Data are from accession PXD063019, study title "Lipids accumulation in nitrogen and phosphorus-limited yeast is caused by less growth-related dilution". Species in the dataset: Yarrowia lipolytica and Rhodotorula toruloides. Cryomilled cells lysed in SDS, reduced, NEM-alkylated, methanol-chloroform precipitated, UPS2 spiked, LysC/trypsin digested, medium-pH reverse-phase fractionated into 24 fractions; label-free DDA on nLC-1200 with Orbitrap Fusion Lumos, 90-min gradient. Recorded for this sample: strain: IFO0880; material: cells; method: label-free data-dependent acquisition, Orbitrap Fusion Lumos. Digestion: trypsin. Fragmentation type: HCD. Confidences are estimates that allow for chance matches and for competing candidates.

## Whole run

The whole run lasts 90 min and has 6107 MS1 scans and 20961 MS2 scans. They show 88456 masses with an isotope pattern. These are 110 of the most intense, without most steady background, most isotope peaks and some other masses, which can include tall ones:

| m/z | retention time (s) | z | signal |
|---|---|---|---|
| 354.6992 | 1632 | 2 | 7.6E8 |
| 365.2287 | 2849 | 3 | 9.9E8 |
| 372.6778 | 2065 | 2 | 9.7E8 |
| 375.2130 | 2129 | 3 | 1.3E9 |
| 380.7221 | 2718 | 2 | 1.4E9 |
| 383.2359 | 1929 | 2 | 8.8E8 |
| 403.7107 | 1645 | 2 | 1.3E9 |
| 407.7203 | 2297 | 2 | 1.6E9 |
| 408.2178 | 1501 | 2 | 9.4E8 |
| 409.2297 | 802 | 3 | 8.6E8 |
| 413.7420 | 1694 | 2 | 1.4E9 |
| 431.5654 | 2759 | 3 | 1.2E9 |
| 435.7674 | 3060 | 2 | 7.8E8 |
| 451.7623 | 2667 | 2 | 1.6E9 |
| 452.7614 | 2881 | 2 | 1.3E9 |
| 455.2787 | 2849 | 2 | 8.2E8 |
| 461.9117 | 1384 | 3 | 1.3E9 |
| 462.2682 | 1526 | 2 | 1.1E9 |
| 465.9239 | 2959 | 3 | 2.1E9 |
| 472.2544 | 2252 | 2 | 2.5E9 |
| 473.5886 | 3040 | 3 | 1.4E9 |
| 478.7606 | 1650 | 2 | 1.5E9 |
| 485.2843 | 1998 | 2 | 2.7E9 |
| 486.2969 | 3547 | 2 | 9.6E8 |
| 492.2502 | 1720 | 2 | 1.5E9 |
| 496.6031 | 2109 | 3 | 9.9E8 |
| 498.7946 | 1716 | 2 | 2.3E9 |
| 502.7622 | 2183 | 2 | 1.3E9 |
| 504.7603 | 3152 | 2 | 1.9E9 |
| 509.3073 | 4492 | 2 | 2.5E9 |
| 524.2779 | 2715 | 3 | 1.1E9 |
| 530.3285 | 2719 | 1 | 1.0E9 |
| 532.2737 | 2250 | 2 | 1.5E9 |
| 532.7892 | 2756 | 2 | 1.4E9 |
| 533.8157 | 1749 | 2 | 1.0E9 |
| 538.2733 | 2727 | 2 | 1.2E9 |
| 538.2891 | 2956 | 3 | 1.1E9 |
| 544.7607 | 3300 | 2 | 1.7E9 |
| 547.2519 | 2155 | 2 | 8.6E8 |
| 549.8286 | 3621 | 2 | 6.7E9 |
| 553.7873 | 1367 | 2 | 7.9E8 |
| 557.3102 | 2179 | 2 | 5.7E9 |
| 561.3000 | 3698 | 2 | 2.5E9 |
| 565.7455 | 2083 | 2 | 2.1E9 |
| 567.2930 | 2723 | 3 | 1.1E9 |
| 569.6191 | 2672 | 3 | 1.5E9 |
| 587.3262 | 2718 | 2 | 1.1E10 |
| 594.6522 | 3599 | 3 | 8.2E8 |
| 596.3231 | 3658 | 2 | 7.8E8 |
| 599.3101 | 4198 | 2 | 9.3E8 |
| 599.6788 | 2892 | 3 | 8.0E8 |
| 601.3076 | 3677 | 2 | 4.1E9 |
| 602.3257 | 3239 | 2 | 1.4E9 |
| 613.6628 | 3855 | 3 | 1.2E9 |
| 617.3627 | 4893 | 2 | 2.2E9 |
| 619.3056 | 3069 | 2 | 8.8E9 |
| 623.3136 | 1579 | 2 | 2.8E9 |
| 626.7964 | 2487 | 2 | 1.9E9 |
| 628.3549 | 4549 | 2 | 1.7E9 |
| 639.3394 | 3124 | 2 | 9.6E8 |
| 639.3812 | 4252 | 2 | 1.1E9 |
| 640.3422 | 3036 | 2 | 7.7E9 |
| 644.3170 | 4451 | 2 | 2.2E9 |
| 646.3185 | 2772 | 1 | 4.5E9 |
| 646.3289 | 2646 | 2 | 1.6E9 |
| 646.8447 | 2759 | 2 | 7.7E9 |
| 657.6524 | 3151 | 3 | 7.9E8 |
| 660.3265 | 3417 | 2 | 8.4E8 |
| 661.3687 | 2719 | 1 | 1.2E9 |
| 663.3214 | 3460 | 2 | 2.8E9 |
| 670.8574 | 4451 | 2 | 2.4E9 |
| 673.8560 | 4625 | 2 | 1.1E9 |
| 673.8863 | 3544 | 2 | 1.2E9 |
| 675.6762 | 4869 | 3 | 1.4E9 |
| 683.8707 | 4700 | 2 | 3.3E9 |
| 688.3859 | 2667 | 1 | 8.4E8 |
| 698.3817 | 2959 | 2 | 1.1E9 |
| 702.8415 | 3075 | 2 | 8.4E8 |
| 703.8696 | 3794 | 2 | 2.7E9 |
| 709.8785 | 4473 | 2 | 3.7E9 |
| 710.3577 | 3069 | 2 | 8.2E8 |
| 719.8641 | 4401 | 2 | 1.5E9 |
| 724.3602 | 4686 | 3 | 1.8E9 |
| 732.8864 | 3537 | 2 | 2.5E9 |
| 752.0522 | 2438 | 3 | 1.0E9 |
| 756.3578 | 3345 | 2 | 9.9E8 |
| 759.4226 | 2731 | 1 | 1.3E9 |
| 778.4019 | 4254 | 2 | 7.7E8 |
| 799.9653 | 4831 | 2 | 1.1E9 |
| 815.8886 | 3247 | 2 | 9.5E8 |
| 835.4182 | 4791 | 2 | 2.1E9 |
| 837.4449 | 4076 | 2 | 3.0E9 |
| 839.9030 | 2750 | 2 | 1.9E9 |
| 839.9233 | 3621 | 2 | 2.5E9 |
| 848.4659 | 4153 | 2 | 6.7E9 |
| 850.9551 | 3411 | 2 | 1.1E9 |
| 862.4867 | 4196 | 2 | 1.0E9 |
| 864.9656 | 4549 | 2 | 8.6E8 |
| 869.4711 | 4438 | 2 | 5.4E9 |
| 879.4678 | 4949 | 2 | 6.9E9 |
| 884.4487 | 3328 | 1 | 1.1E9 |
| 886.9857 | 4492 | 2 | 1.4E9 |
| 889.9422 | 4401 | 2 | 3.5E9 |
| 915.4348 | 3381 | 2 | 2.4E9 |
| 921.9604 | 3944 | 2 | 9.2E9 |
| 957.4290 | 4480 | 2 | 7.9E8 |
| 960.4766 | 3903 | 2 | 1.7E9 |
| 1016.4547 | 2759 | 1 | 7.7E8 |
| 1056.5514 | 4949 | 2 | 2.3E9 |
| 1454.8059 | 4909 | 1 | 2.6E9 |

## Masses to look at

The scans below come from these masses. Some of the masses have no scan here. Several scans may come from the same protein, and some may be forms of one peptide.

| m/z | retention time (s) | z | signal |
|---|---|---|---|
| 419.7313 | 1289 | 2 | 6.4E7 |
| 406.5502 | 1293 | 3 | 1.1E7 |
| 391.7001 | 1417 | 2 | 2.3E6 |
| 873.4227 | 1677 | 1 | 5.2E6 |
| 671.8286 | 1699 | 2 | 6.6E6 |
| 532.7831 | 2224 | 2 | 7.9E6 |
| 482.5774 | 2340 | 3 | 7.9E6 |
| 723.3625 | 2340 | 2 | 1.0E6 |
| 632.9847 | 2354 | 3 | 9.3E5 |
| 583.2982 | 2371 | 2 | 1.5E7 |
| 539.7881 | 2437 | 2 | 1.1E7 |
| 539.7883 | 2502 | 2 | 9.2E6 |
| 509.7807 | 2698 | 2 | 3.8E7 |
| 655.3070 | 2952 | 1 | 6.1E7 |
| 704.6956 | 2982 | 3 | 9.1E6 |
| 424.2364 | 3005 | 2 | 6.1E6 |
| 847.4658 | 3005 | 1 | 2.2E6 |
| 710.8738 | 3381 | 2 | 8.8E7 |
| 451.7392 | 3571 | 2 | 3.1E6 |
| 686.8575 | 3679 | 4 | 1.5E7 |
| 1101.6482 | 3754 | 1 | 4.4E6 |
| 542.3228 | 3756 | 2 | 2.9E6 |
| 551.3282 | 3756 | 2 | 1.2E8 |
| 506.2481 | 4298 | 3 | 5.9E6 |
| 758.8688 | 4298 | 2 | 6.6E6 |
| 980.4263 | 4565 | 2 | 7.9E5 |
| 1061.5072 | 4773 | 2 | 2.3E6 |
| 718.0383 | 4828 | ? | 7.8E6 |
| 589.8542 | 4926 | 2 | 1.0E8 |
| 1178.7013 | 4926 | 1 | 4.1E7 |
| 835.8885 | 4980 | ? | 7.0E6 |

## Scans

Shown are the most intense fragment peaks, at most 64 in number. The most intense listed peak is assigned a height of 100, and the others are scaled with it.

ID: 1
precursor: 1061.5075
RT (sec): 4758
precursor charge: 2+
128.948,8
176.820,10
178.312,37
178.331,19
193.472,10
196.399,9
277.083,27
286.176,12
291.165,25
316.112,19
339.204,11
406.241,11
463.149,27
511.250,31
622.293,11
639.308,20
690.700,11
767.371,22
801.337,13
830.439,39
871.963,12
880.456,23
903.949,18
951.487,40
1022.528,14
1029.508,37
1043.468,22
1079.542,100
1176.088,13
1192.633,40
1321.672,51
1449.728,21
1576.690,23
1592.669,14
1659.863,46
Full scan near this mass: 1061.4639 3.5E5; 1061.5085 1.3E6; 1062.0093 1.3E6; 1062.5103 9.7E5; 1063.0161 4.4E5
Proposed sequence: GEEM[+15.9949]PLQELGAALQQGYSGK
Assignment confidence: 99%
From: Fatty acid synthase subunit alpha (FGENESH: predicted gene_1.360, A0A0K3C4G6)
Peak annotations: 277.083 (internal EM[+15.9949]), 291.165 (y3), 316.112 (b3), 339.204 (internal PLQ), 463.149 (b4), 511.250 (y5), 639.308 (y6), 767.371 (y7), 801.337 (b7), 830.439 (y16^2), 880.456 (y8), 903.949 (y17^2), 951.487 (y9), 1022.528 (y10), 1029.508 (precursor-64^2), 1043.468 (b9), 1079.542 (y11), 1192.633 (y12), 1321.672 (y13), 1449.728 (y14), 1659.863 (y16)

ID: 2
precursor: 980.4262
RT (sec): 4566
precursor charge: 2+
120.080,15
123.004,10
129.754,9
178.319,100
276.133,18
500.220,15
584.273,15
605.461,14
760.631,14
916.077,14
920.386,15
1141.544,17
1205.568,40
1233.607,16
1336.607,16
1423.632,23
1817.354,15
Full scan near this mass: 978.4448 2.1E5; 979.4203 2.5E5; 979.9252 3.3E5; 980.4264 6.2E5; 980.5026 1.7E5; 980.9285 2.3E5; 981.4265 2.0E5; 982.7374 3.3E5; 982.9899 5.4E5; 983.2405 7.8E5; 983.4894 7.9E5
Proposed sequence: AGFMESMGC[+125.0477]GAQVLM[+15.9949]SAK picked at isotope +1
Assignment confidence: 60%
From: Fatty acid synthase subunit alpha (FGENESH: predicted gene_1.360, A0A0K3C4G6), if the peptide is right
Peak annotations: 120.080 (F immonium), 276.133 (b3), 1205.568 (y11), 1336.607 (y12), 1423.632 (y13)

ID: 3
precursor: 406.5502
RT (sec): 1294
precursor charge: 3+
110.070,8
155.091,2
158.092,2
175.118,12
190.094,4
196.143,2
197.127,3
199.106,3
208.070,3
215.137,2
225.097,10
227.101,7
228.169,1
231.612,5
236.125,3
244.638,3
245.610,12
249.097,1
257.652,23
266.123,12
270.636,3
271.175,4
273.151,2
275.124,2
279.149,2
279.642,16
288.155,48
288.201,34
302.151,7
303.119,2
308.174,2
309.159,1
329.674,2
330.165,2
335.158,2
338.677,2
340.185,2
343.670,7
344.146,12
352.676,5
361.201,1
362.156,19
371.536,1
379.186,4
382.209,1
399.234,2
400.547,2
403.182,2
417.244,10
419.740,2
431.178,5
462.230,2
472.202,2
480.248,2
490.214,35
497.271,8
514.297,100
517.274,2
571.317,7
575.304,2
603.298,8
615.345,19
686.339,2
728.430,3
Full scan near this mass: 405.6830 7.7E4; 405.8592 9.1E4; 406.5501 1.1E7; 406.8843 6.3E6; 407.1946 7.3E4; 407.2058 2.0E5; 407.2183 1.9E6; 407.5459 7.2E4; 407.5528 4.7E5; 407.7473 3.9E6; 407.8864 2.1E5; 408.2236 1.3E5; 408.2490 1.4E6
Proposed sequence: SHHQITPEIR
Assignment confidence: 99%
From: Bystin-domain containing protein (FGENESH: predicted gene_9.115, A0A0K3CIY9)
Peak annotations: 110.070 (H immonium), 158.092 (y1-17), 175.118 (y1), 197.127 (internal IT-18), 199.106 (internal TP), 215.137 (internal IT), 225.097 (b2), 227.101 (internal PE), 245.610 (b4^2), 257.652 (y4^2), 266.123 (internal HQ), 271.175 (y2-17), 275.124 (internal HH), 288.201 (y2), 302.151 (b5^2), 308.174 (y5^2), 340.185 (internal PEI), 343.670 (b6-18^2), 344.146 (b3-18), 352.676 (b6^2), 362.156 (b3), 399.234 (y3-18), 400.547 (precursor-18^3), 403.182 (internal HHQ), 417.244 (y3), 419.740 (y7-18^2), 472.202 (b4-18), 490.214 (b4), 497.271 (y8^2), 514.297 (y4), 575.304 (a5), 603.298 (b5), 615.345 (y5), 686.339 (b6-18), 728.430 (y6)

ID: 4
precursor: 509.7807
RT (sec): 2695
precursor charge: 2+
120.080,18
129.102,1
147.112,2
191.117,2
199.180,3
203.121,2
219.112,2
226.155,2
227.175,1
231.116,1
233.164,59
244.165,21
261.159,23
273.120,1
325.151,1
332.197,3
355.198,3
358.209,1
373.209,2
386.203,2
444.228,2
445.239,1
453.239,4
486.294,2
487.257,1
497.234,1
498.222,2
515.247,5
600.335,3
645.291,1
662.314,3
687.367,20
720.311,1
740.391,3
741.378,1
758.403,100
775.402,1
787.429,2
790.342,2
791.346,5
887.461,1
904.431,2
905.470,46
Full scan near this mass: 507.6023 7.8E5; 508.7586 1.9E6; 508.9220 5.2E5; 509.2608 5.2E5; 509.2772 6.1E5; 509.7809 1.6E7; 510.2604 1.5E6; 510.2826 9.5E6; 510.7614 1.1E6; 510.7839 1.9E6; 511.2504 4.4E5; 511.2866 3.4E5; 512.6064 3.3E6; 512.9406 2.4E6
Proposed sequence: IFASNLEPK
Assignment confidence: 99%
From: Bystin-domain containing protein (FGENESH: predicted gene_9.115, A0A0K3CIY9)
Peak annotations: 120.080 (F immonium), 129.102 (y1-18), 147.112 (y1), 191.117 (internal FA-28), 219.112 (internal FA), 226.155 (y2-18), 233.164 (a2), 244.165 (y2), 261.159 (b2), 273.120 (internal ASN), 332.197 (b3), 355.198 (y3-18), 373.209 (y3), 386.203 (internal ASNL), 453.239 (y8^2), 486.294 (y4), 600.335 (y5), 687.367 (y6), 740.391 (y7-18), 741.378 (y7-17), 758.403 (y7), 775.402 (b7), 887.461 (y8-18), 905.470 (y8)

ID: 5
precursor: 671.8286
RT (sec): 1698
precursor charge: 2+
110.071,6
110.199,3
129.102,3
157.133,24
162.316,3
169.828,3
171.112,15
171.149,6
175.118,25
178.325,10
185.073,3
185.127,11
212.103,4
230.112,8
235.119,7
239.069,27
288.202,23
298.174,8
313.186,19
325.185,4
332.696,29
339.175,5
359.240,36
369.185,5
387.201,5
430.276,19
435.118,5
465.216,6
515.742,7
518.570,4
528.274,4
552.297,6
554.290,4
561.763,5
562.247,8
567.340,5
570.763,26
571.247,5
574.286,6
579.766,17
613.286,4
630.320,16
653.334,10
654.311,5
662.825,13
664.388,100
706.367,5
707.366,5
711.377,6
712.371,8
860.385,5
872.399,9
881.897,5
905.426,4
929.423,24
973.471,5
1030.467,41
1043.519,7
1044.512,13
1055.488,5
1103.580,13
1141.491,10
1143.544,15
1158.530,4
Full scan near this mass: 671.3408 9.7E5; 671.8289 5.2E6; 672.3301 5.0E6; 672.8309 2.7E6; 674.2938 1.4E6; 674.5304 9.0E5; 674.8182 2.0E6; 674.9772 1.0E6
Proposed sequence: AIQTGGC[+47.9847]PHAAIR
Assignment confidence: 90%
From: P-loop containing nucleoside triphosphate hydrolase protein (AAT19DRAFT_10886, A0A2S9ZY75)
Peak annotations: 110.071 (H immonium), 157.133 (a2), 175.118 (y1), 185.127 (b2), 212.103 (internal QT-18), 230.112 (internal QT), 235.119 (internal PH), 288.202 (y2), 313.186 (b3), 332.696 (y6^2), 359.240 (y3), 430.276 (y4), 465.216 (y9^2), 515.742 (y10^2), 528.274 (b6), 567.340 (y5), 570.763 (y11-18^2), 571.247 (y11-17^2), 579.766 (y11^2), 662.825 (precursor-18^2), 664.388 (y6), 872.399 (y8), 929.423 (y9), 1030.467 (y10), 1141.491 (y11-17), 1158.530 (y11)

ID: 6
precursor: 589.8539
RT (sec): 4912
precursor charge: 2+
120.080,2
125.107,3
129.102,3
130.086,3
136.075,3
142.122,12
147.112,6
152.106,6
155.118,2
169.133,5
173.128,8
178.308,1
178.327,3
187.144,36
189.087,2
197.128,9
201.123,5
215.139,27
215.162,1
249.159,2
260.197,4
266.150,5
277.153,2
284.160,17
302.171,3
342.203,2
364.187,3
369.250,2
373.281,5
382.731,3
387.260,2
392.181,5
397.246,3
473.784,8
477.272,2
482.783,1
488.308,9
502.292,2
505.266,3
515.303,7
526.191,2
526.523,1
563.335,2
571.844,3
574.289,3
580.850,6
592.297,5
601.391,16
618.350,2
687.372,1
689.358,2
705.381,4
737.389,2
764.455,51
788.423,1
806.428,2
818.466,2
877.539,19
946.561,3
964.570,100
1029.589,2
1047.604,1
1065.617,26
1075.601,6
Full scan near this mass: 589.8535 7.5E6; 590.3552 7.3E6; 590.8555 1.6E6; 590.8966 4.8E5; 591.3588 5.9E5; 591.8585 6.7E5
Proposed sequence: LTSLYLDILK
Assignment confidence: 99%
From: Fatty acid synthase subunit alpha (FGENESH: predicted gene_1.360, A0A0K3C4G6)
Peak annotations: 129.102 (y1-18), 130.086 (y1-17), 136.075 (Y immonium), 147.112 (y1), 173.128 (internal SL-28), 187.144 (a2), 189.087 (internal TS), 197.128 (b2-18), 201.123 (internal SL), 215.139 (b2), 249.159 (internal LY-28), 260.197 (y2), 277.153 (internal LY), 284.160 (b3-18), 302.171 (b3), 342.203 (internal LDI), 364.187 (internal SLY), 373.281 (y3), 382.731 (y6^2), 392.181 (internal YLD), 397.246 (b4-18), 473.784 (y8-18^2), 477.272 (internal SLYL), 488.308 (y4), 505.266 (internal LYLD), 580.850 (precursor-18^2), 601.391 (y5), 764.455 (y6), 788.423 (b7-18), 806.428 (b7), 877.539 (y7), 946.561 (y8-18), 964.570 (y8), 1047.604 (y9-18), 1065.617 (y9)

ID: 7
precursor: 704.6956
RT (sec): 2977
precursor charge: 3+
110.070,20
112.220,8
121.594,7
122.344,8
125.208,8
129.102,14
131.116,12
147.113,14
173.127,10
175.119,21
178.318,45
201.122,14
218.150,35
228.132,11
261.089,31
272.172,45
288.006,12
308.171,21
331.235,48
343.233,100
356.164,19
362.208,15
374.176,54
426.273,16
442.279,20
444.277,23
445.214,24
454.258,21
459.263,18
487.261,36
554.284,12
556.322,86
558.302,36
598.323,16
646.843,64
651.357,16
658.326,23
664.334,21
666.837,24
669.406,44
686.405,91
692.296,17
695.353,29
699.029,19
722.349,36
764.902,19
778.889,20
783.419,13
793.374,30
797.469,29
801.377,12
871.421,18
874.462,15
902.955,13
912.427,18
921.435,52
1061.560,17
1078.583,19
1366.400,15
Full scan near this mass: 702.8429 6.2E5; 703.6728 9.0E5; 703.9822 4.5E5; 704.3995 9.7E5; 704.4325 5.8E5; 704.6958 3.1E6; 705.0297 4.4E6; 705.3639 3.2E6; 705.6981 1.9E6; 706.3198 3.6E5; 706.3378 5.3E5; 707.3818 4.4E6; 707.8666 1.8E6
Proposed sequence: VAHGPAMEQIH[+15.9949]QQINVAPR
Assignment confidence: 75%
Runners-up: VAHGPAM[+15.9949]EQIHQQINVAPR (25%)
These differ only in where the modification sits.
From: Fatty acid synthase subunit alpha (FGENESH: predicted gene_1.360, A0A0K3C4G6)
Peak annotations for the first candidate: 110.070 (H immonium), 175.119 (y1), 272.172 (y2), 308.171 (b3), 442.279 (y4), 556.322 (y5), 658.326 (b12^2), 664.334 (b7), 669.406 (y6), 699.029 (precursor-17^3), 722.349 (b13^2), 778.889 (b14^2), 793.374 (b8), 797.469 (y7), 874.462 (y15^2), 902.955 (y16^2), 921.435 (b9), 1061.560 (y9-17), 1078.583 (y9)

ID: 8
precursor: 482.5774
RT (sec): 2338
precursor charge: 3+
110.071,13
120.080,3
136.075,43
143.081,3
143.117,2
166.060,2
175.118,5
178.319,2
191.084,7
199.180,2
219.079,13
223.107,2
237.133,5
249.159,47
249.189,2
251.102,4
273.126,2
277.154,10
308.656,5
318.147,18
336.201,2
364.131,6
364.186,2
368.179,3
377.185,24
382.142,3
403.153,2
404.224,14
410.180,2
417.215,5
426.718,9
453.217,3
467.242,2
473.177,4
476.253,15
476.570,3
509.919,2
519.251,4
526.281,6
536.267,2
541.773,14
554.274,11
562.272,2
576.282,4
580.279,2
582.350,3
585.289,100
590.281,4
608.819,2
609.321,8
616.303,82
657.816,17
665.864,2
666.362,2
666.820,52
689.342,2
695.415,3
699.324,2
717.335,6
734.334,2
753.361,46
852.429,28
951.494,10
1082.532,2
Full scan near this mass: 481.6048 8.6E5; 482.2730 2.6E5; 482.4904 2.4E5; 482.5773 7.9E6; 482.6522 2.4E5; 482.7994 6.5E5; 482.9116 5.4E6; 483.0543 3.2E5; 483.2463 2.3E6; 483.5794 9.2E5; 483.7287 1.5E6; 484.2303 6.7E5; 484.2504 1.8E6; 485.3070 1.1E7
Proposed sequence: IYSMVVHPDTQR
Assignment confidence: 99%
From: DNA damage-binding protein CMR1 (FGENESH: predicted gene_7.409, A0A0K3CGR6)
Peak annotations: 110.071 (H immonium), 136.075 (Y immonium), 175.118 (y1), 191.084 (internal SM-28), 219.079 (internal SM), 223.107 (internal YS-28), 237.133 (internal VH), 249.159 (a2), 251.102 (internal YS), 277.154 (b2), 308.656 (y5^2), 318.147 (internal SMV), 336.201 (internal VVH), 364.131 (internal YSM-18), 364.186 (b3), 368.179 (y6-18^2), 377.185 (y6^2), 382.142 (internal YSM), 404.224 (y3), 417.215 (internal SMVV), 426.718 (y7^2), 467.242 (internal MVVH), 476.253 (y8^2), 476.570 (precursor-18^3), 519.251 (y4), 541.773 (y9^2), 576.282 (b5-18), 585.289 (y10^2), 616.303 (y5), 657.816 (y11-18^2), 666.820 (y11^2), 753.361 (y6), 852.429 (y7), 951.494 (y8), 1082.532 (y9)

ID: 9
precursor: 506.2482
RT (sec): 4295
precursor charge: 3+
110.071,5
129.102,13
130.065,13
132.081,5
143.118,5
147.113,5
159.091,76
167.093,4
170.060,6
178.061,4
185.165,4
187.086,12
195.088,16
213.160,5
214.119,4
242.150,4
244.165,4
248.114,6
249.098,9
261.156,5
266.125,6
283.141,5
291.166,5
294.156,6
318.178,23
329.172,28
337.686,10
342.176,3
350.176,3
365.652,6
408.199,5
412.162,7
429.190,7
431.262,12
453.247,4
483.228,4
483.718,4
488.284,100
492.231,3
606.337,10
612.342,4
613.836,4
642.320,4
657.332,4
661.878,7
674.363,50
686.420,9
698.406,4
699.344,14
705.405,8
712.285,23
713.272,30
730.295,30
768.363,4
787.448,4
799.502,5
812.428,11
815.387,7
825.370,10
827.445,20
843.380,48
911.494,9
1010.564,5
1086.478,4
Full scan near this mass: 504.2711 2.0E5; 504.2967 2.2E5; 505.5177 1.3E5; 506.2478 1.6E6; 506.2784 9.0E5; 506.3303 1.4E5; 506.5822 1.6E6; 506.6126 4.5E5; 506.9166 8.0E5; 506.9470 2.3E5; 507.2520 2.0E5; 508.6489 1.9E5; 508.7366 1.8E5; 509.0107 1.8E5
Proposed sequence: QHYWDLWGLGNK
Assignment confidence: 99%
From: Fatty acid synthase subunit alpha (FGENESH: predicted gene_1.360, A0A0K3C4G6)
Peak annotations: 110.071 (H immonium), 129.102 (y1-18), 147.113 (y1), 159.091 (W immonium), 248.114 (b2-18), 249.098 (b2-17), 261.156 (y2), 266.125 (b2), 318.178 (y3), 329.172 (y6-17^2), 337.686 (y6^2), 342.176 (internal GLGN), 365.652 (b5^2), 412.162 (b3-17), 429.190 (b3), 431.262 (y4), 488.284 (y5), 657.332 (y6-17), 674.363 (y6), 712.285 (b5-18), 713.272 (b5-17), 730.295 (b5), 787.448 (y7), 815.387 (a6), 825.370 (b6-18), 843.380 (b6), 1086.478 (b8)
Looks chimeric with: GHVNVVVIGHVDSGK, 3+, precursor 506.28. Ions: 195.088 (b2), 291.166 (y3), 294.156 (b3), 408.199 (b4), 606.337 (b6), 642.320 (y6), 699.344 (y7), 705.405 (b7), 812.428 (y8), 911.494 (y9), 1010.564 (y10)

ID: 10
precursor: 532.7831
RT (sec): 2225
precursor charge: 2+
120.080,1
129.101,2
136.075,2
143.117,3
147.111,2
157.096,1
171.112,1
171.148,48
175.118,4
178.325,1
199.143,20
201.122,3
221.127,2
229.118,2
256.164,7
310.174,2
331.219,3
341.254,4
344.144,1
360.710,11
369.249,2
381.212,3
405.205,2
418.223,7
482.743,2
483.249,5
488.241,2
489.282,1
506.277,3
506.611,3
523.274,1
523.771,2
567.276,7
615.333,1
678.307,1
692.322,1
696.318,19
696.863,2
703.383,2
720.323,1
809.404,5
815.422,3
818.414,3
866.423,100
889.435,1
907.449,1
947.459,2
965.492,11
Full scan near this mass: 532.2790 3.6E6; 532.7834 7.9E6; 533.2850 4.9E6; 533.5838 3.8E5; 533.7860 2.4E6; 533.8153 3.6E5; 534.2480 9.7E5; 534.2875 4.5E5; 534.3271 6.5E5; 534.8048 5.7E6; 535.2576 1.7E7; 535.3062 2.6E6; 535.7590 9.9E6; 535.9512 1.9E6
Proposed sequence: VVGIEGEAYK
Assignment confidence: 99%
From: Fatty acid synthase subunit alpha (FGENESH: predicted gene_1.360, A0A0K3C4G6)
Peak annotations: 129.101 (y1-18), 136.075 (Y immonium), 143.117 (internal GI-28), 147.111 (y1), 157.096 (internal VG), 171.112 (internal GI), 171.148 (a2), 199.143 (b2), 256.164 (b3), 310.174 (y2), 341.254 (a4), 369.249 (b4), 381.212 (y3), 405.205 (y7^2), 483.249 (y9^2), 567.276 (y5), 678.307 (y6-18), 696.318 (y6), 809.404 (y7), 866.423 (y8), 965.492 (y9)

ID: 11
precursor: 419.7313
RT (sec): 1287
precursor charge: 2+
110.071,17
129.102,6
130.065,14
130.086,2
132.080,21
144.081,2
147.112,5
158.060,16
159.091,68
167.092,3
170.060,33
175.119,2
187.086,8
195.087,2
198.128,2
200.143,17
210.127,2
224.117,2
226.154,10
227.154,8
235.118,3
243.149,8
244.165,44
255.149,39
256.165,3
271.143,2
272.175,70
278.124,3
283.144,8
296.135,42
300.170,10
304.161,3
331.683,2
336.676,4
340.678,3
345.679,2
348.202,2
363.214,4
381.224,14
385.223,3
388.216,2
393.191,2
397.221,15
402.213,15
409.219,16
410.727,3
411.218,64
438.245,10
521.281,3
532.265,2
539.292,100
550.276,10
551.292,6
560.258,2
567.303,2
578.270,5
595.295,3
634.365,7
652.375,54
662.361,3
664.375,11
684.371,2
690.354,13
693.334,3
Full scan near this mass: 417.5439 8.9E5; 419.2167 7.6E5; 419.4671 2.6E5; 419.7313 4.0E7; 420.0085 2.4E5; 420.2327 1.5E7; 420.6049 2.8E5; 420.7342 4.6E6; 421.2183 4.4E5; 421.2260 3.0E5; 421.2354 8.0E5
Proposed sequence: WLTGHPK
Assignment confidence: 99%
From: Fatty acid synthase subunit alpha (FGENESH: predicted gene_1.360, A0A0K3C4G6)
Peak annotations: 110.071 (H immonium), 129.102 (y1-18), 130.086 (y1-17), 147.112 (y1), 159.091 (W immonium), 167.092 (internal GH-28), 195.087 (internal GH), 226.154 (y2-18), 235.118 (internal HP), 244.165 (y2), 272.175 (a2), 278.124 (internal TGH-18), 296.135 (internal TGH), 300.170 (b2), 363.214 (y3-18), 381.224 (y3), 409.219 (internal LTGH), 410.727 (precursor-18^2), 411.218 (precursor-17^2), 438.245 (y4), 521.281 (y5-18), 539.292 (y5), 567.303 (a5), 595.295 (b5), 634.365 (y6-18), 652.375 (y6)

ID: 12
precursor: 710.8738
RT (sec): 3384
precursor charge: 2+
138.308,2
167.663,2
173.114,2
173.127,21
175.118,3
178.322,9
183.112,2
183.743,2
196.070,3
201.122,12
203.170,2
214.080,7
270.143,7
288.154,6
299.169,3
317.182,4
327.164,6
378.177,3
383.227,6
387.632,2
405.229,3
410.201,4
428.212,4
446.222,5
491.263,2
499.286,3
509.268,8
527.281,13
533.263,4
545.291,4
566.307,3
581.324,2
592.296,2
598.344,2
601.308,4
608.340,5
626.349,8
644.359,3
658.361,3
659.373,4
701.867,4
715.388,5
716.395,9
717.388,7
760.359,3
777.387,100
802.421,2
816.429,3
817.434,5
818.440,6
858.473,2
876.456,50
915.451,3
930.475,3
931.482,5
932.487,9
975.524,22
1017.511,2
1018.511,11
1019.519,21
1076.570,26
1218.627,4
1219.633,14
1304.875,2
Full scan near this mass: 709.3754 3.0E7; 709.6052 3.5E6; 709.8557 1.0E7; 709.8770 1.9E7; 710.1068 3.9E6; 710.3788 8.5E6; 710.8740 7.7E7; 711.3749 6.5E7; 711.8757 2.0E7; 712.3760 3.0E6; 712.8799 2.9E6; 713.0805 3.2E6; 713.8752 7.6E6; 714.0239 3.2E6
Proposed sequence: GSSLTVVPFNQGSK
Assignment confidence: 90%
From: Fatty acid synthase subunit alpha (FGENESH: predicted gene_1.360, A0A0K3C4G6)
Peak annotations: 173.127 (internal SL-28), 183.112 (internal SL-18), 201.122 (internal SL), 214.080 (b3-18), 270.143 (internal SSL-18), 288.154 (internal SSL), 327.164 (b4-18), 428.212 (b5-18), 446.222 (b5), 527.281 (b6-18), 533.263 (y5), 545.291 (b6), 626.349 (b7-18), 644.359 (b7), 701.867 (precursor-18^2), 760.359 (y7-17), 777.387 (y7), 876.456 (y8), 975.524 (y9), 1076.570 (y10)

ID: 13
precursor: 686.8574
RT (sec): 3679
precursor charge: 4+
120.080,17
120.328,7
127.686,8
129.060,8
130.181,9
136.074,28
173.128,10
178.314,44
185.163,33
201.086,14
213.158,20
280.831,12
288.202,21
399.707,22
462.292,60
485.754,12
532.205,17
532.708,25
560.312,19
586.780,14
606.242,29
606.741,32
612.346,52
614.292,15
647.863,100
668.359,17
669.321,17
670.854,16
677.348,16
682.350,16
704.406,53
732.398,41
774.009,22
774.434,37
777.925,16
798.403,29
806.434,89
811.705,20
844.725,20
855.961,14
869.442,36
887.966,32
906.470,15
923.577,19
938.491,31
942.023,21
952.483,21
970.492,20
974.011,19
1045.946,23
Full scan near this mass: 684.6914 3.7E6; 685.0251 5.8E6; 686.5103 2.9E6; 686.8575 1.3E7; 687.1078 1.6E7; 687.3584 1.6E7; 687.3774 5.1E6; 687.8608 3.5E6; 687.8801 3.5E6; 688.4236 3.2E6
Proposed sequence: RQEAEALATYGM[+15.9949]LAGQDPTIAPLRR
Assignment confidence: 90%
From: Fatty acid synthase subunit alpha (FGENESH: predicted gene_1.360, A0A0K3C4G6)
Peak annotations: 136.074 (Y immonium), 201.086 (internal EA), 399.707 (b7^2), 462.292 (y8^2), 485.754 (b9^2), 586.780 (b11-18^2), 612.346 (y11^2), 614.292 (b5), 647.863 (y12^2), 670.854 (precursor-64^4), 682.350 (precursor-18^4), 704.406 (y13^2), 774.434 (y15-64^2), 777.925 (y14^2), 798.403 (b7), 806.434 (y15^2), 855.961 (y16-64^2), 869.442 (b8), 887.966 (y16^2), 923.577 (y8), 938.491 (y17^2), 952.483 (b9-18), 970.492 (b9), 974.011 (y18^2)

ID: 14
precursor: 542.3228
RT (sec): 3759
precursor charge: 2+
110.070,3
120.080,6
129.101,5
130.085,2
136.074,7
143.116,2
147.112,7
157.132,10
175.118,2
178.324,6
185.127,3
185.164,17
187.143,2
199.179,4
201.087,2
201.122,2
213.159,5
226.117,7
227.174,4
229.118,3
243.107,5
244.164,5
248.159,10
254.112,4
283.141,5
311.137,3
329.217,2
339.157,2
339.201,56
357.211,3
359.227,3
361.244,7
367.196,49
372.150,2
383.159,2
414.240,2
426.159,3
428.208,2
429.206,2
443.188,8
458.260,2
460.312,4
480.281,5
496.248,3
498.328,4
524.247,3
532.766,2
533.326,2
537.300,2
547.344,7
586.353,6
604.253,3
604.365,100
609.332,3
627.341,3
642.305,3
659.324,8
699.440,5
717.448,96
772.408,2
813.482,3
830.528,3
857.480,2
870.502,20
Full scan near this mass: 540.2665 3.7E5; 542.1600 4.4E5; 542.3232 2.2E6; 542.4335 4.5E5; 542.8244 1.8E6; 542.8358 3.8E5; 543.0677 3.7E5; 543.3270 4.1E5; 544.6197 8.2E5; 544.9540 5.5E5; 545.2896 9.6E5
Proposed sequence: [-18.0106]-EAAILGSVLTK
Assignment confidence: 75%
From: Bystin-domain containing protein (FGENESH: predicted gene_9.115, A0A0K3CIY9), if the peptide is right
Peak annotations: 129.101 (y1-18), 130.085 (y1-17), 147.112 (y1), 157.132 (internal AI-28), 185.127 (internal AI), 185.164 (internal VL-28), 199.179 (internal IL-28), 213.159 (internal VL), 226.117 (a3), 227.174 (internal IL), 248.159 (y2), 254.112 (b3), 339.201 (a4), 357.211 (internal LGSV), 359.227 (y7^2), 361.244 (y3), 367.196 (b4), 460.312 (y4), 480.281 (b5), 537.300 (b6), 547.344 (y5), 586.353 (y6-18), 604.365 (y6), 699.440 (y7-18), 717.448 (y7), 830.528 (y8)

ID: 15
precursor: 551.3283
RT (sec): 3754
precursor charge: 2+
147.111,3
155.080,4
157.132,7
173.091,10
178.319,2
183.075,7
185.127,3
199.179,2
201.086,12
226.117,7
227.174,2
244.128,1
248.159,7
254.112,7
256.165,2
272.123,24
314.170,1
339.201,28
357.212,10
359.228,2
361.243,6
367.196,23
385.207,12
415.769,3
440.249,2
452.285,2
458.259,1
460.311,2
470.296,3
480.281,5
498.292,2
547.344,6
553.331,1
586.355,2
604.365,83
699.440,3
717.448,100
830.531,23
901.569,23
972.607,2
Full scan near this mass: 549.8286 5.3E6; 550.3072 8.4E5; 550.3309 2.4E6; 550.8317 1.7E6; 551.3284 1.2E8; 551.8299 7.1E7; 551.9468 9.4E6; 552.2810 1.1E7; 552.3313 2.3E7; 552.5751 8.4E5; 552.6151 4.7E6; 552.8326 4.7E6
Proposed sequence: EAAILGSVLTK
Assignment confidence: 99%
From: Bystin-domain containing protein (FGENESH: predicted gene_9.115, A0A0K3CIY9)
Peak annotations: 147.111 (y1), 157.132 (internal AI-28), 173.091 (a2), 183.075 (b2-18), 185.127 (internal AI), 199.179 (internal IL-28), 201.086 (b2), 227.174 (internal IL), 244.128 (a3), 248.159 (y2), 254.112 (b3-18), 256.165 (internal AAI), 272.123 (b3), 357.212 (a4), 359.228 (y7^2), 361.243 (y3), 367.196 (b4-18), 385.207 (b4), 415.769 (y8^2), 460.311 (y4), 470.296 (a5), 480.281 (b5-18), 498.292 (b5), 547.344 (y5), 586.355 (y6-18), 604.365 (y6), 699.440 (y7-18), 717.448 (y7), 830.531 (y8), 901.569 (y9), 972.607 (y10)

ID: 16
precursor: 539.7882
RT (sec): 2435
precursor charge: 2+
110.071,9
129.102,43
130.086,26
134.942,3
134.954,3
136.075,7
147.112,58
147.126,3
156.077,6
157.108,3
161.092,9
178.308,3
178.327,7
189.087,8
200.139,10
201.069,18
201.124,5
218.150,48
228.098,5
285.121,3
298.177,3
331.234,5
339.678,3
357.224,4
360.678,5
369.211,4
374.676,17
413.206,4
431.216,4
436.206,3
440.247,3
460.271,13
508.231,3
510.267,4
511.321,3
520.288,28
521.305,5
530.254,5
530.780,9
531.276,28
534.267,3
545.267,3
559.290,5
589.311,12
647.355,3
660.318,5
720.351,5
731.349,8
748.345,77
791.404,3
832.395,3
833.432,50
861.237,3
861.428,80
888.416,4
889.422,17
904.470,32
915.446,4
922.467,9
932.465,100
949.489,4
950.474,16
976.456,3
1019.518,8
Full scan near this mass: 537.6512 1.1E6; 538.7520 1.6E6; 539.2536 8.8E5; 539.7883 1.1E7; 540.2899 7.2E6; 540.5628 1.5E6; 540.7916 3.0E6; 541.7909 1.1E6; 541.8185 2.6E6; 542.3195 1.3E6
Proposed sequence: RSIYC[+125.0477]IAK
Assignment confidence: 99%
From: Fatty acid synthase subunit alpha (FGENESH: predicted gene_1.360, A0A0K3C4G6)
Peak annotations: 129.102 (y1-18), 130.086 (y1-17), 136.075 (Y immonium), 147.112 (y1), 200.139 (y2-18), 201.124 (y2-17), 218.150 (y2), 331.234 (y3), 357.224 (b3), 374.676 (b5^2), 431.216 (b6^2), 520.288 (b4), 530.780 (precursor-18^2), 531.276 (precursor-17^2), 559.290 (y4), 720.351 (a5), 748.345 (b5), 833.432 (a6), 861.428 (b6), 904.470 (a7), 915.446 (b7-17), 922.467 (y7), 932.465 (b7)

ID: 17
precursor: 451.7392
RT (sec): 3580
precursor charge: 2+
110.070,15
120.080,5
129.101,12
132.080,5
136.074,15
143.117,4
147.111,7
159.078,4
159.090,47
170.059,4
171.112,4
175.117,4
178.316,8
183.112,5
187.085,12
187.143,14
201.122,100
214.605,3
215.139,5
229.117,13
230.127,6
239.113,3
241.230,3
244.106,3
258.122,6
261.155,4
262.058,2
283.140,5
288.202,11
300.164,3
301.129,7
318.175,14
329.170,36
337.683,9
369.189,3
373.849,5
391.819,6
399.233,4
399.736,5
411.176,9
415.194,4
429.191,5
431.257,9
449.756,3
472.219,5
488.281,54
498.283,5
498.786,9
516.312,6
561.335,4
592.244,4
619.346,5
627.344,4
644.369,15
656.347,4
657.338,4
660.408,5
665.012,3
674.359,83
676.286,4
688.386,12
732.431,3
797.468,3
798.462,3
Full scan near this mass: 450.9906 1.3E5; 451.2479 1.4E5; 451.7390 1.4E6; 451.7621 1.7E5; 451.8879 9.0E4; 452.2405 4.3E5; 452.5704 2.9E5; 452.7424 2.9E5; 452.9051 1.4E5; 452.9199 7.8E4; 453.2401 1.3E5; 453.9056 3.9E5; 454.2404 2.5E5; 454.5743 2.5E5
Compared with scan 9, the neutral mass is about 614.26 Da lighter. The peaks in common include that scan's y1, y2, y3, y4, y5, y6 and y6^2. Shifted by that mass: scan 9's b6 to 229.117 (b2 here), b8 to 472.219 (b4 here).
Proposed sequence: DLWGLGNK
Assignment confidence: 99%
From: Fatty acid synthase subunit alpha (FGENESH: predicted gene_1.360, A0A0K3C4G6)
Peak annotations: 129.101 (y1-18), 143.117 (internal GL-28), 147.111 (y1), 159.090 (W immonium), 171.112 (internal GL), 201.122 (a2), 229.117 (b2), 244.106 (internal WG), 261.155 (y2), 300.164 (y3-18), 318.175 (y3), 329.170 (y6-17^2), 337.683 (y6^2), 415.194 (b3), 431.257 (y4), 472.219 (b4), 488.281 (y5), 657.338 (y6-17), 674.359 (y6)

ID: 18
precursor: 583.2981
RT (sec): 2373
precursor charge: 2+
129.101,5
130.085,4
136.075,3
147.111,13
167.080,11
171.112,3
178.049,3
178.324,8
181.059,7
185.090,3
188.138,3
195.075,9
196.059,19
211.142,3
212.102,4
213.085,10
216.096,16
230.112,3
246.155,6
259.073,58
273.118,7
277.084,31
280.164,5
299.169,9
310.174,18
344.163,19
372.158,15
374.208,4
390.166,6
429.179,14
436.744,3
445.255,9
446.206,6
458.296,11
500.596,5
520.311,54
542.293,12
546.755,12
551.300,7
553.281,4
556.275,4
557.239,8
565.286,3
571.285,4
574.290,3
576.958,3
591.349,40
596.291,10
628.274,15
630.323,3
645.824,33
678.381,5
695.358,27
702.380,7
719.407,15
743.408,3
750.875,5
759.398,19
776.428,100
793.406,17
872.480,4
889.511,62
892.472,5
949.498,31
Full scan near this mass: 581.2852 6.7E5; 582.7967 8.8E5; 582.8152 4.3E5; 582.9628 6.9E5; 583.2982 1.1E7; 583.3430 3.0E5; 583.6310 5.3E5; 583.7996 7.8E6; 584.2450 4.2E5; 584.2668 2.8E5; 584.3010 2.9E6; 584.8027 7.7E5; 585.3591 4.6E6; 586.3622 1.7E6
Proposed sequence: EM[+15.9949]IGQAPLYK
Assignment confidence: 99%
From: Fatty acid synthase subunit alpha (FGENESH: predicted gene_1.360, A0A0K3C4G6)
Peak annotations: 129.101 (y1-18), 130.085 (y1-17), 136.075 (Y immonium), 147.111 (y1), 171.112 (internal IG), 211.142 (internal PL), 213.085 (b2-64), 259.073 (b2-18), 277.084 (b2), 299.169 (internal IGQ), 310.174 (y2), 372.158 (b3-18), 374.208 (internal PLY), 390.166 (b3), 429.179 (b4-18), 436.744 (y8-17^2), 445.255 (y8^2), 446.206 (internal M[+15.9949]IGQ), 520.311 (y4), 551.300 (precursor-64^2), 557.239 (b5-18), 574.290 (precursor-18^2), 591.349 (y5), 628.274 (b6-18), 702.380 (y6-17), 719.407 (y6), 759.398 (y7-17), 776.428 (y7), 872.480 (y8-17), 889.511 (y8)

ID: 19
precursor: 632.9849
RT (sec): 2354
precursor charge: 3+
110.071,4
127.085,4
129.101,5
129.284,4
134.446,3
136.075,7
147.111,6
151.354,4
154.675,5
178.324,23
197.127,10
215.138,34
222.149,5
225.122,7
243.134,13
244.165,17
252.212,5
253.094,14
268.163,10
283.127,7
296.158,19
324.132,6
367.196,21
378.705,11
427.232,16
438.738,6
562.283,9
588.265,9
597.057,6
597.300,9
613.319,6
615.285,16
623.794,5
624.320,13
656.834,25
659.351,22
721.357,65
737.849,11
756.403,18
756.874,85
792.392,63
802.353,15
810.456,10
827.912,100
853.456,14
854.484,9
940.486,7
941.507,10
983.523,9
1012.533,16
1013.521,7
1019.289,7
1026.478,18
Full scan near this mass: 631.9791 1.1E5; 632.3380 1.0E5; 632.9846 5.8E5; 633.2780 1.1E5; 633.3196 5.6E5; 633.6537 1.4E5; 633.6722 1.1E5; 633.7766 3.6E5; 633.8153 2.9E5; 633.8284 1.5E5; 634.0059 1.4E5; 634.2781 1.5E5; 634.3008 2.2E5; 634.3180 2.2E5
Proposed sequence: ELAAAESSREPPPGFNPK
Assignment confidence: 99%
From: Bystin-domain containing protein (FGENESH: predicted gene_9.115, A0A0K3CIY9)
Peak annotations: 129.101 (y1-18), 147.111 (y1), 215.138 (a2), 225.122 (b2-18), 243.134 (b2), 244.165 (y2), 296.158 (b3-18), 367.196 (b4-18), 378.705 (y7^2), 427.232 (y8^2), 613.319 (y11^2), 656.834 (y12^2), 659.351 (y6), 721.357 (y13^2), 756.403 (y7), 756.874 (y14^2), 792.392 (y15^2), 827.912 (y16^2), 853.456 (y8), 1026.478 (b10-18)

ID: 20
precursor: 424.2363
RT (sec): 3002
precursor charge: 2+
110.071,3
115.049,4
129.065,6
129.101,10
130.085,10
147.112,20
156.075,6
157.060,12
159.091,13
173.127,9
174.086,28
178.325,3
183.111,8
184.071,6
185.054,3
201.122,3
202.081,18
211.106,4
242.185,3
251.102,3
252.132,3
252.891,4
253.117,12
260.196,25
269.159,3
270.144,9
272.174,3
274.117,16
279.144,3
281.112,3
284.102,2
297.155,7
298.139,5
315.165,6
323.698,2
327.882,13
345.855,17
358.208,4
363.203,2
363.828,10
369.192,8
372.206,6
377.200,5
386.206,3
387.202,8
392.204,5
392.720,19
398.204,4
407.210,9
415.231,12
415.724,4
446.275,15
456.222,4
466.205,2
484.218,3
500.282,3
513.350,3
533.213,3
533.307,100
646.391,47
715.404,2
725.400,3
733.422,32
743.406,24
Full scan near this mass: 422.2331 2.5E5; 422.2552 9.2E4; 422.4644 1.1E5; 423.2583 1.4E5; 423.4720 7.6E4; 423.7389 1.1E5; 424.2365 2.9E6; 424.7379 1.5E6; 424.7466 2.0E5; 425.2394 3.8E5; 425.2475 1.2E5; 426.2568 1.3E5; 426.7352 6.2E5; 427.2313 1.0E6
Proposed sequence: NSISWLK
Assignment confidence: 99%
From: DNA damage-binding protein CMR1 (FGENESH: predicted gene_7.409, A0A0K3CGR6)
Peak annotations: 129.101 (y1-18), 130.085 (y1-17), 147.112 (y1), 159.091 (W immonium), 173.127 (internal SI-28), 174.086 (a2), 183.111 (internal SI-18), 184.071 (b2-18), 185.054 (b2-17), 201.122 (internal SI), 202.081 (b2), 242.185 (y2-18), 260.196 (y2), 274.117 (internal SW), 297.155 (b3-18), 298.139 (b3-17), 315.165 (b3), 323.698 (y5^2), 358.208 (y6-18^2), 369.192 (internal ISW-18), 387.202 (internal ISW), 415.231 (precursor-18^2), 415.724 (precursor-17^2), 446.275 (y3), 500.282 (internal ISWL), 533.307 (y4), 646.391 (y5), 715.404 (y6-18), 733.422 (y6)

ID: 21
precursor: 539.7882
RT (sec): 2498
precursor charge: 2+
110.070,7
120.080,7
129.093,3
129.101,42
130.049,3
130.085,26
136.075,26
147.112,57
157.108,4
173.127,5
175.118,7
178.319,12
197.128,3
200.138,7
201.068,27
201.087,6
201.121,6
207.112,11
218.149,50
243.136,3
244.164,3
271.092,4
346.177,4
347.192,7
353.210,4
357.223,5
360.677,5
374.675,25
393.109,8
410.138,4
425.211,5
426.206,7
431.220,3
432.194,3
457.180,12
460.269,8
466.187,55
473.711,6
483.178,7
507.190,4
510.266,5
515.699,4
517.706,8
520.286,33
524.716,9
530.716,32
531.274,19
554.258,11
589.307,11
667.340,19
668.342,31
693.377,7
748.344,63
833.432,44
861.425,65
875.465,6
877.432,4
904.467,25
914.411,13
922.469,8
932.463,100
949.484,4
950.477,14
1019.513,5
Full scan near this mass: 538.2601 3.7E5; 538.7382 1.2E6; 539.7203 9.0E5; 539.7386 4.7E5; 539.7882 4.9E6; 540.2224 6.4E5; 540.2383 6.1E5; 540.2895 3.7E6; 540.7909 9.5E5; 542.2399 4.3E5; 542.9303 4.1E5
Same precursor as scan 16. Recurring here: scan 16's b5, b5^2, b6, b6^2, b7, y1, y2 and y7.
Proposed sequence: RSIYC[+125.0477]IAK
Assignment confidence: 98%
From: Fatty acid synthase subunit alpha (FGENESH: predicted gene_1.360, A0A0K3C4G6)
Peak annotations: 129.101 (y1-18), 130.085 (y1-17), 136.075 (Y immonium), 147.112 (y1), 200.138 (y2-18), 201.121 (y2-17), 218.149 (y2), 357.223 (b3), 374.675 (b5^2), 431.220 (b6^2), 520.286 (b4), 531.274 (precursor-17^2), 748.344 (b5), 833.432 (a6), 861.425 (b6), 904.467 (y7-18), 922.469 (y7), 932.463 (b7)

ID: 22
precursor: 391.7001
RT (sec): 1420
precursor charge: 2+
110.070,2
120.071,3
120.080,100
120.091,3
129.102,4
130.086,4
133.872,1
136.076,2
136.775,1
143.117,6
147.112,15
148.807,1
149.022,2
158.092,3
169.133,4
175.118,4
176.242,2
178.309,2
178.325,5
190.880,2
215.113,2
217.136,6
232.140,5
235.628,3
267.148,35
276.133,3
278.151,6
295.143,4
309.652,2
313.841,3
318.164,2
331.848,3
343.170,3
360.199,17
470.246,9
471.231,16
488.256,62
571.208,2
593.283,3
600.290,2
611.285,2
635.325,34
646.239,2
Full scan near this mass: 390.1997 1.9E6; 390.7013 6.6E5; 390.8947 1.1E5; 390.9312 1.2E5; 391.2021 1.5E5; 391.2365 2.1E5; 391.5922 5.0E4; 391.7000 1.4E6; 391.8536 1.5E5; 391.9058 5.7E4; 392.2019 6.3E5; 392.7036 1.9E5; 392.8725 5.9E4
Proposed sequence: FFAGGQR
Assignment confidence: 85%
From: DNA damage-binding protein CMR1 (FGENESH: predicted gene_7.409, A0A0K3CGR6)
Peak annotations: 120.080 (F immonium), 158.092 (y1-17), 175.118 (y1), 267.148 (a2), 276.133 (internal FAG), 295.143 (b2), 309.652 (y6-17^2), 318.164 (y6^2), 343.170 (y3-17), 360.199 (y3), 471.231 (y5-17), 488.256 (y5), 635.325 (y6)

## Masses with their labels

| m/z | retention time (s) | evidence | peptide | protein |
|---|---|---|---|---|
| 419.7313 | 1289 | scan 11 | WLTGHPK | Fatty acid synthase subunit alpha (A0A0K3C4G6) |
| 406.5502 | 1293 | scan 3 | SHHQITPEIR | Bystin-domain containing protein (A0A0K3CIY9) |
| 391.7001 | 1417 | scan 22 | FFAGGQR | DNA damage-binding protein CMR1 (A0A0K3CGR6) |
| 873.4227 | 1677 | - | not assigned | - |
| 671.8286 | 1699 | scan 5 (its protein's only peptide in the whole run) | AIQTGGC[+47.9847]PHAAIR | P-loop containing nucleoside triphosphate hydrolase protein (A0A2S9ZY75) (rests on one peptide) |
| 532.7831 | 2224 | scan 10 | VVGIEGEAYK | Fatty acid synthase subunit alpha (A0A0K3C4G6) |
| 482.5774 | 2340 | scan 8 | IYSMVVHPDTQR | DNA damage-binding protein CMR1 (A0A0K3CGR6) |
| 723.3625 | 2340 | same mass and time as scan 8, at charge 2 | IYSMVVHPDTQR | DNA damage-binding protein CMR1 (A0A0K3CGR6) |
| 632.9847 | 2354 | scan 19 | ELAAAESSREPPPGFNPK | Bystin-domain containing protein (A0A0K3CIY9) |
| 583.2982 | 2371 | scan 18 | EM[+15.9949]IGQAPLYK | Fatty acid synthase subunit alpha (A0A0K3C4G6) |
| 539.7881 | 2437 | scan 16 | RSIYC[+125.0477]IAK | Fatty acid synthase subunit alpha (A0A0K3C4G6) |
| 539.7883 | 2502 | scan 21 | RSIYC[+125.0477]IAK | Fatty acid synthase subunit alpha (A0A0K3C4G6) |
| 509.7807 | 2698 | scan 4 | IFASNLEPK | Bystin-domain containing protein (A0A0K3CIY9) |
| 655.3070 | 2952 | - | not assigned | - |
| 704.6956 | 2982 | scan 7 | VAHGPAMEQIH[+15.9949]QQINVAPR (site uncertain) | Fatty acid synthase subunit alpha (A0A0K3C4G6) |
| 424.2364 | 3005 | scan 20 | NSISWLK | DNA damage-binding protein CMR1 (A0A0K3CGR6) |
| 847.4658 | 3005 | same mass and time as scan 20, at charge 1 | NSISWLK | DNA damage-binding protein CMR1 (A0A0K3CGR6) |
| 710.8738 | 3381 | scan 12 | GSSLTVVPFNQGSK | Fatty acid synthase subunit alpha (A0A0K3C4G6) |
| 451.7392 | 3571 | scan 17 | DLWGLGNK | Fatty acid synthase subunit alpha (A0A0K3C4G6) |
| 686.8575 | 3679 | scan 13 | RQEAEALATYGM[+15.9949]LAGQDPTIAPLRR | Fatty acid synthase subunit alpha (A0A0K3C4G6) |
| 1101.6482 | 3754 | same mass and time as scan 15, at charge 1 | EAAILGSVLTK | Bystin-domain containing protein (A0A0K3CIY9) |
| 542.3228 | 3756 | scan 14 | [-18.0106]-EAAILGSVLTK (uncertain) | Bystin-domain containing protein (A0A0K3CIY9), if the peptide is right |
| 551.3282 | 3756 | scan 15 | EAAILGSVLTK | Bystin-domain containing protein (A0A0K3CIY9) |
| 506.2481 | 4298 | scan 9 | QHYWDLWGLGNK | Fatty acid synthase subunit alpha (A0A0K3C4G6) |
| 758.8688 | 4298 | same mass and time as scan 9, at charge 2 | QHYWDLWGLGNK | Fatty acid synthase subunit alpha (A0A0K3C4G6) |
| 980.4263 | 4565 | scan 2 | AGFMESMGC[+125.0477]GAQVLM[+15.9949]SAK picked at isotope +1 (uncertain) | Fatty acid synthase subunit alpha (A0A0K3C4G6), if the peptide is right |
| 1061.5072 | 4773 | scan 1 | GEEM[+15.9949]PLQELGAALQQGYSGK | Fatty acid synthase subunit alpha (A0A0K3C4G6) |
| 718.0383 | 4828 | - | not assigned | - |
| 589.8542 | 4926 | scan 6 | LTSLYLDILK | Fatty acid synthase subunit alpha (A0A0K3C4G6) |
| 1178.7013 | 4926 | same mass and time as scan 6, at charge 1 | LTSLYLDILK | Fatty acid synthase subunit alpha (A0A0K3C4G6) |
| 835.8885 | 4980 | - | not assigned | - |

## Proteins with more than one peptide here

- Scans 1, 6, 7, 9, 10, 11, 12, 13, 16, 17, 18 and 21: 11 peptides of Fatty acid synthase subunit alpha (FGENESH: predicted gene_1.360, A0A0K3C4G6). These scans cover residues 67-78, 110-119, 962-969, 1083-1102, 1552-1561, 1710-1719, 1784-1797, 2020-2038, 2550-2574 and 2629-2635 of its 2928 residues. Scan 2 may belong here too.
- Scans 3, 4, 15 and 19: 4 peptides of Bystin-domain containing protein (FGENESH: predicted gene_9.115, A0A0K3CIY9). These scans cover residues 159-176, 232-240, 300-310 and 405-414 of its 438 residues. Scan 14 may belong here too.
- Scans 8, 20 and 22: 3 peptides of DNA damage-binding protein CMR1 (FGENESH: predicted gene_7.409, A0A0K3CGR6). These scans cover residues 960-966, 1212-1223 and 1296-1302 of its 1583 residues.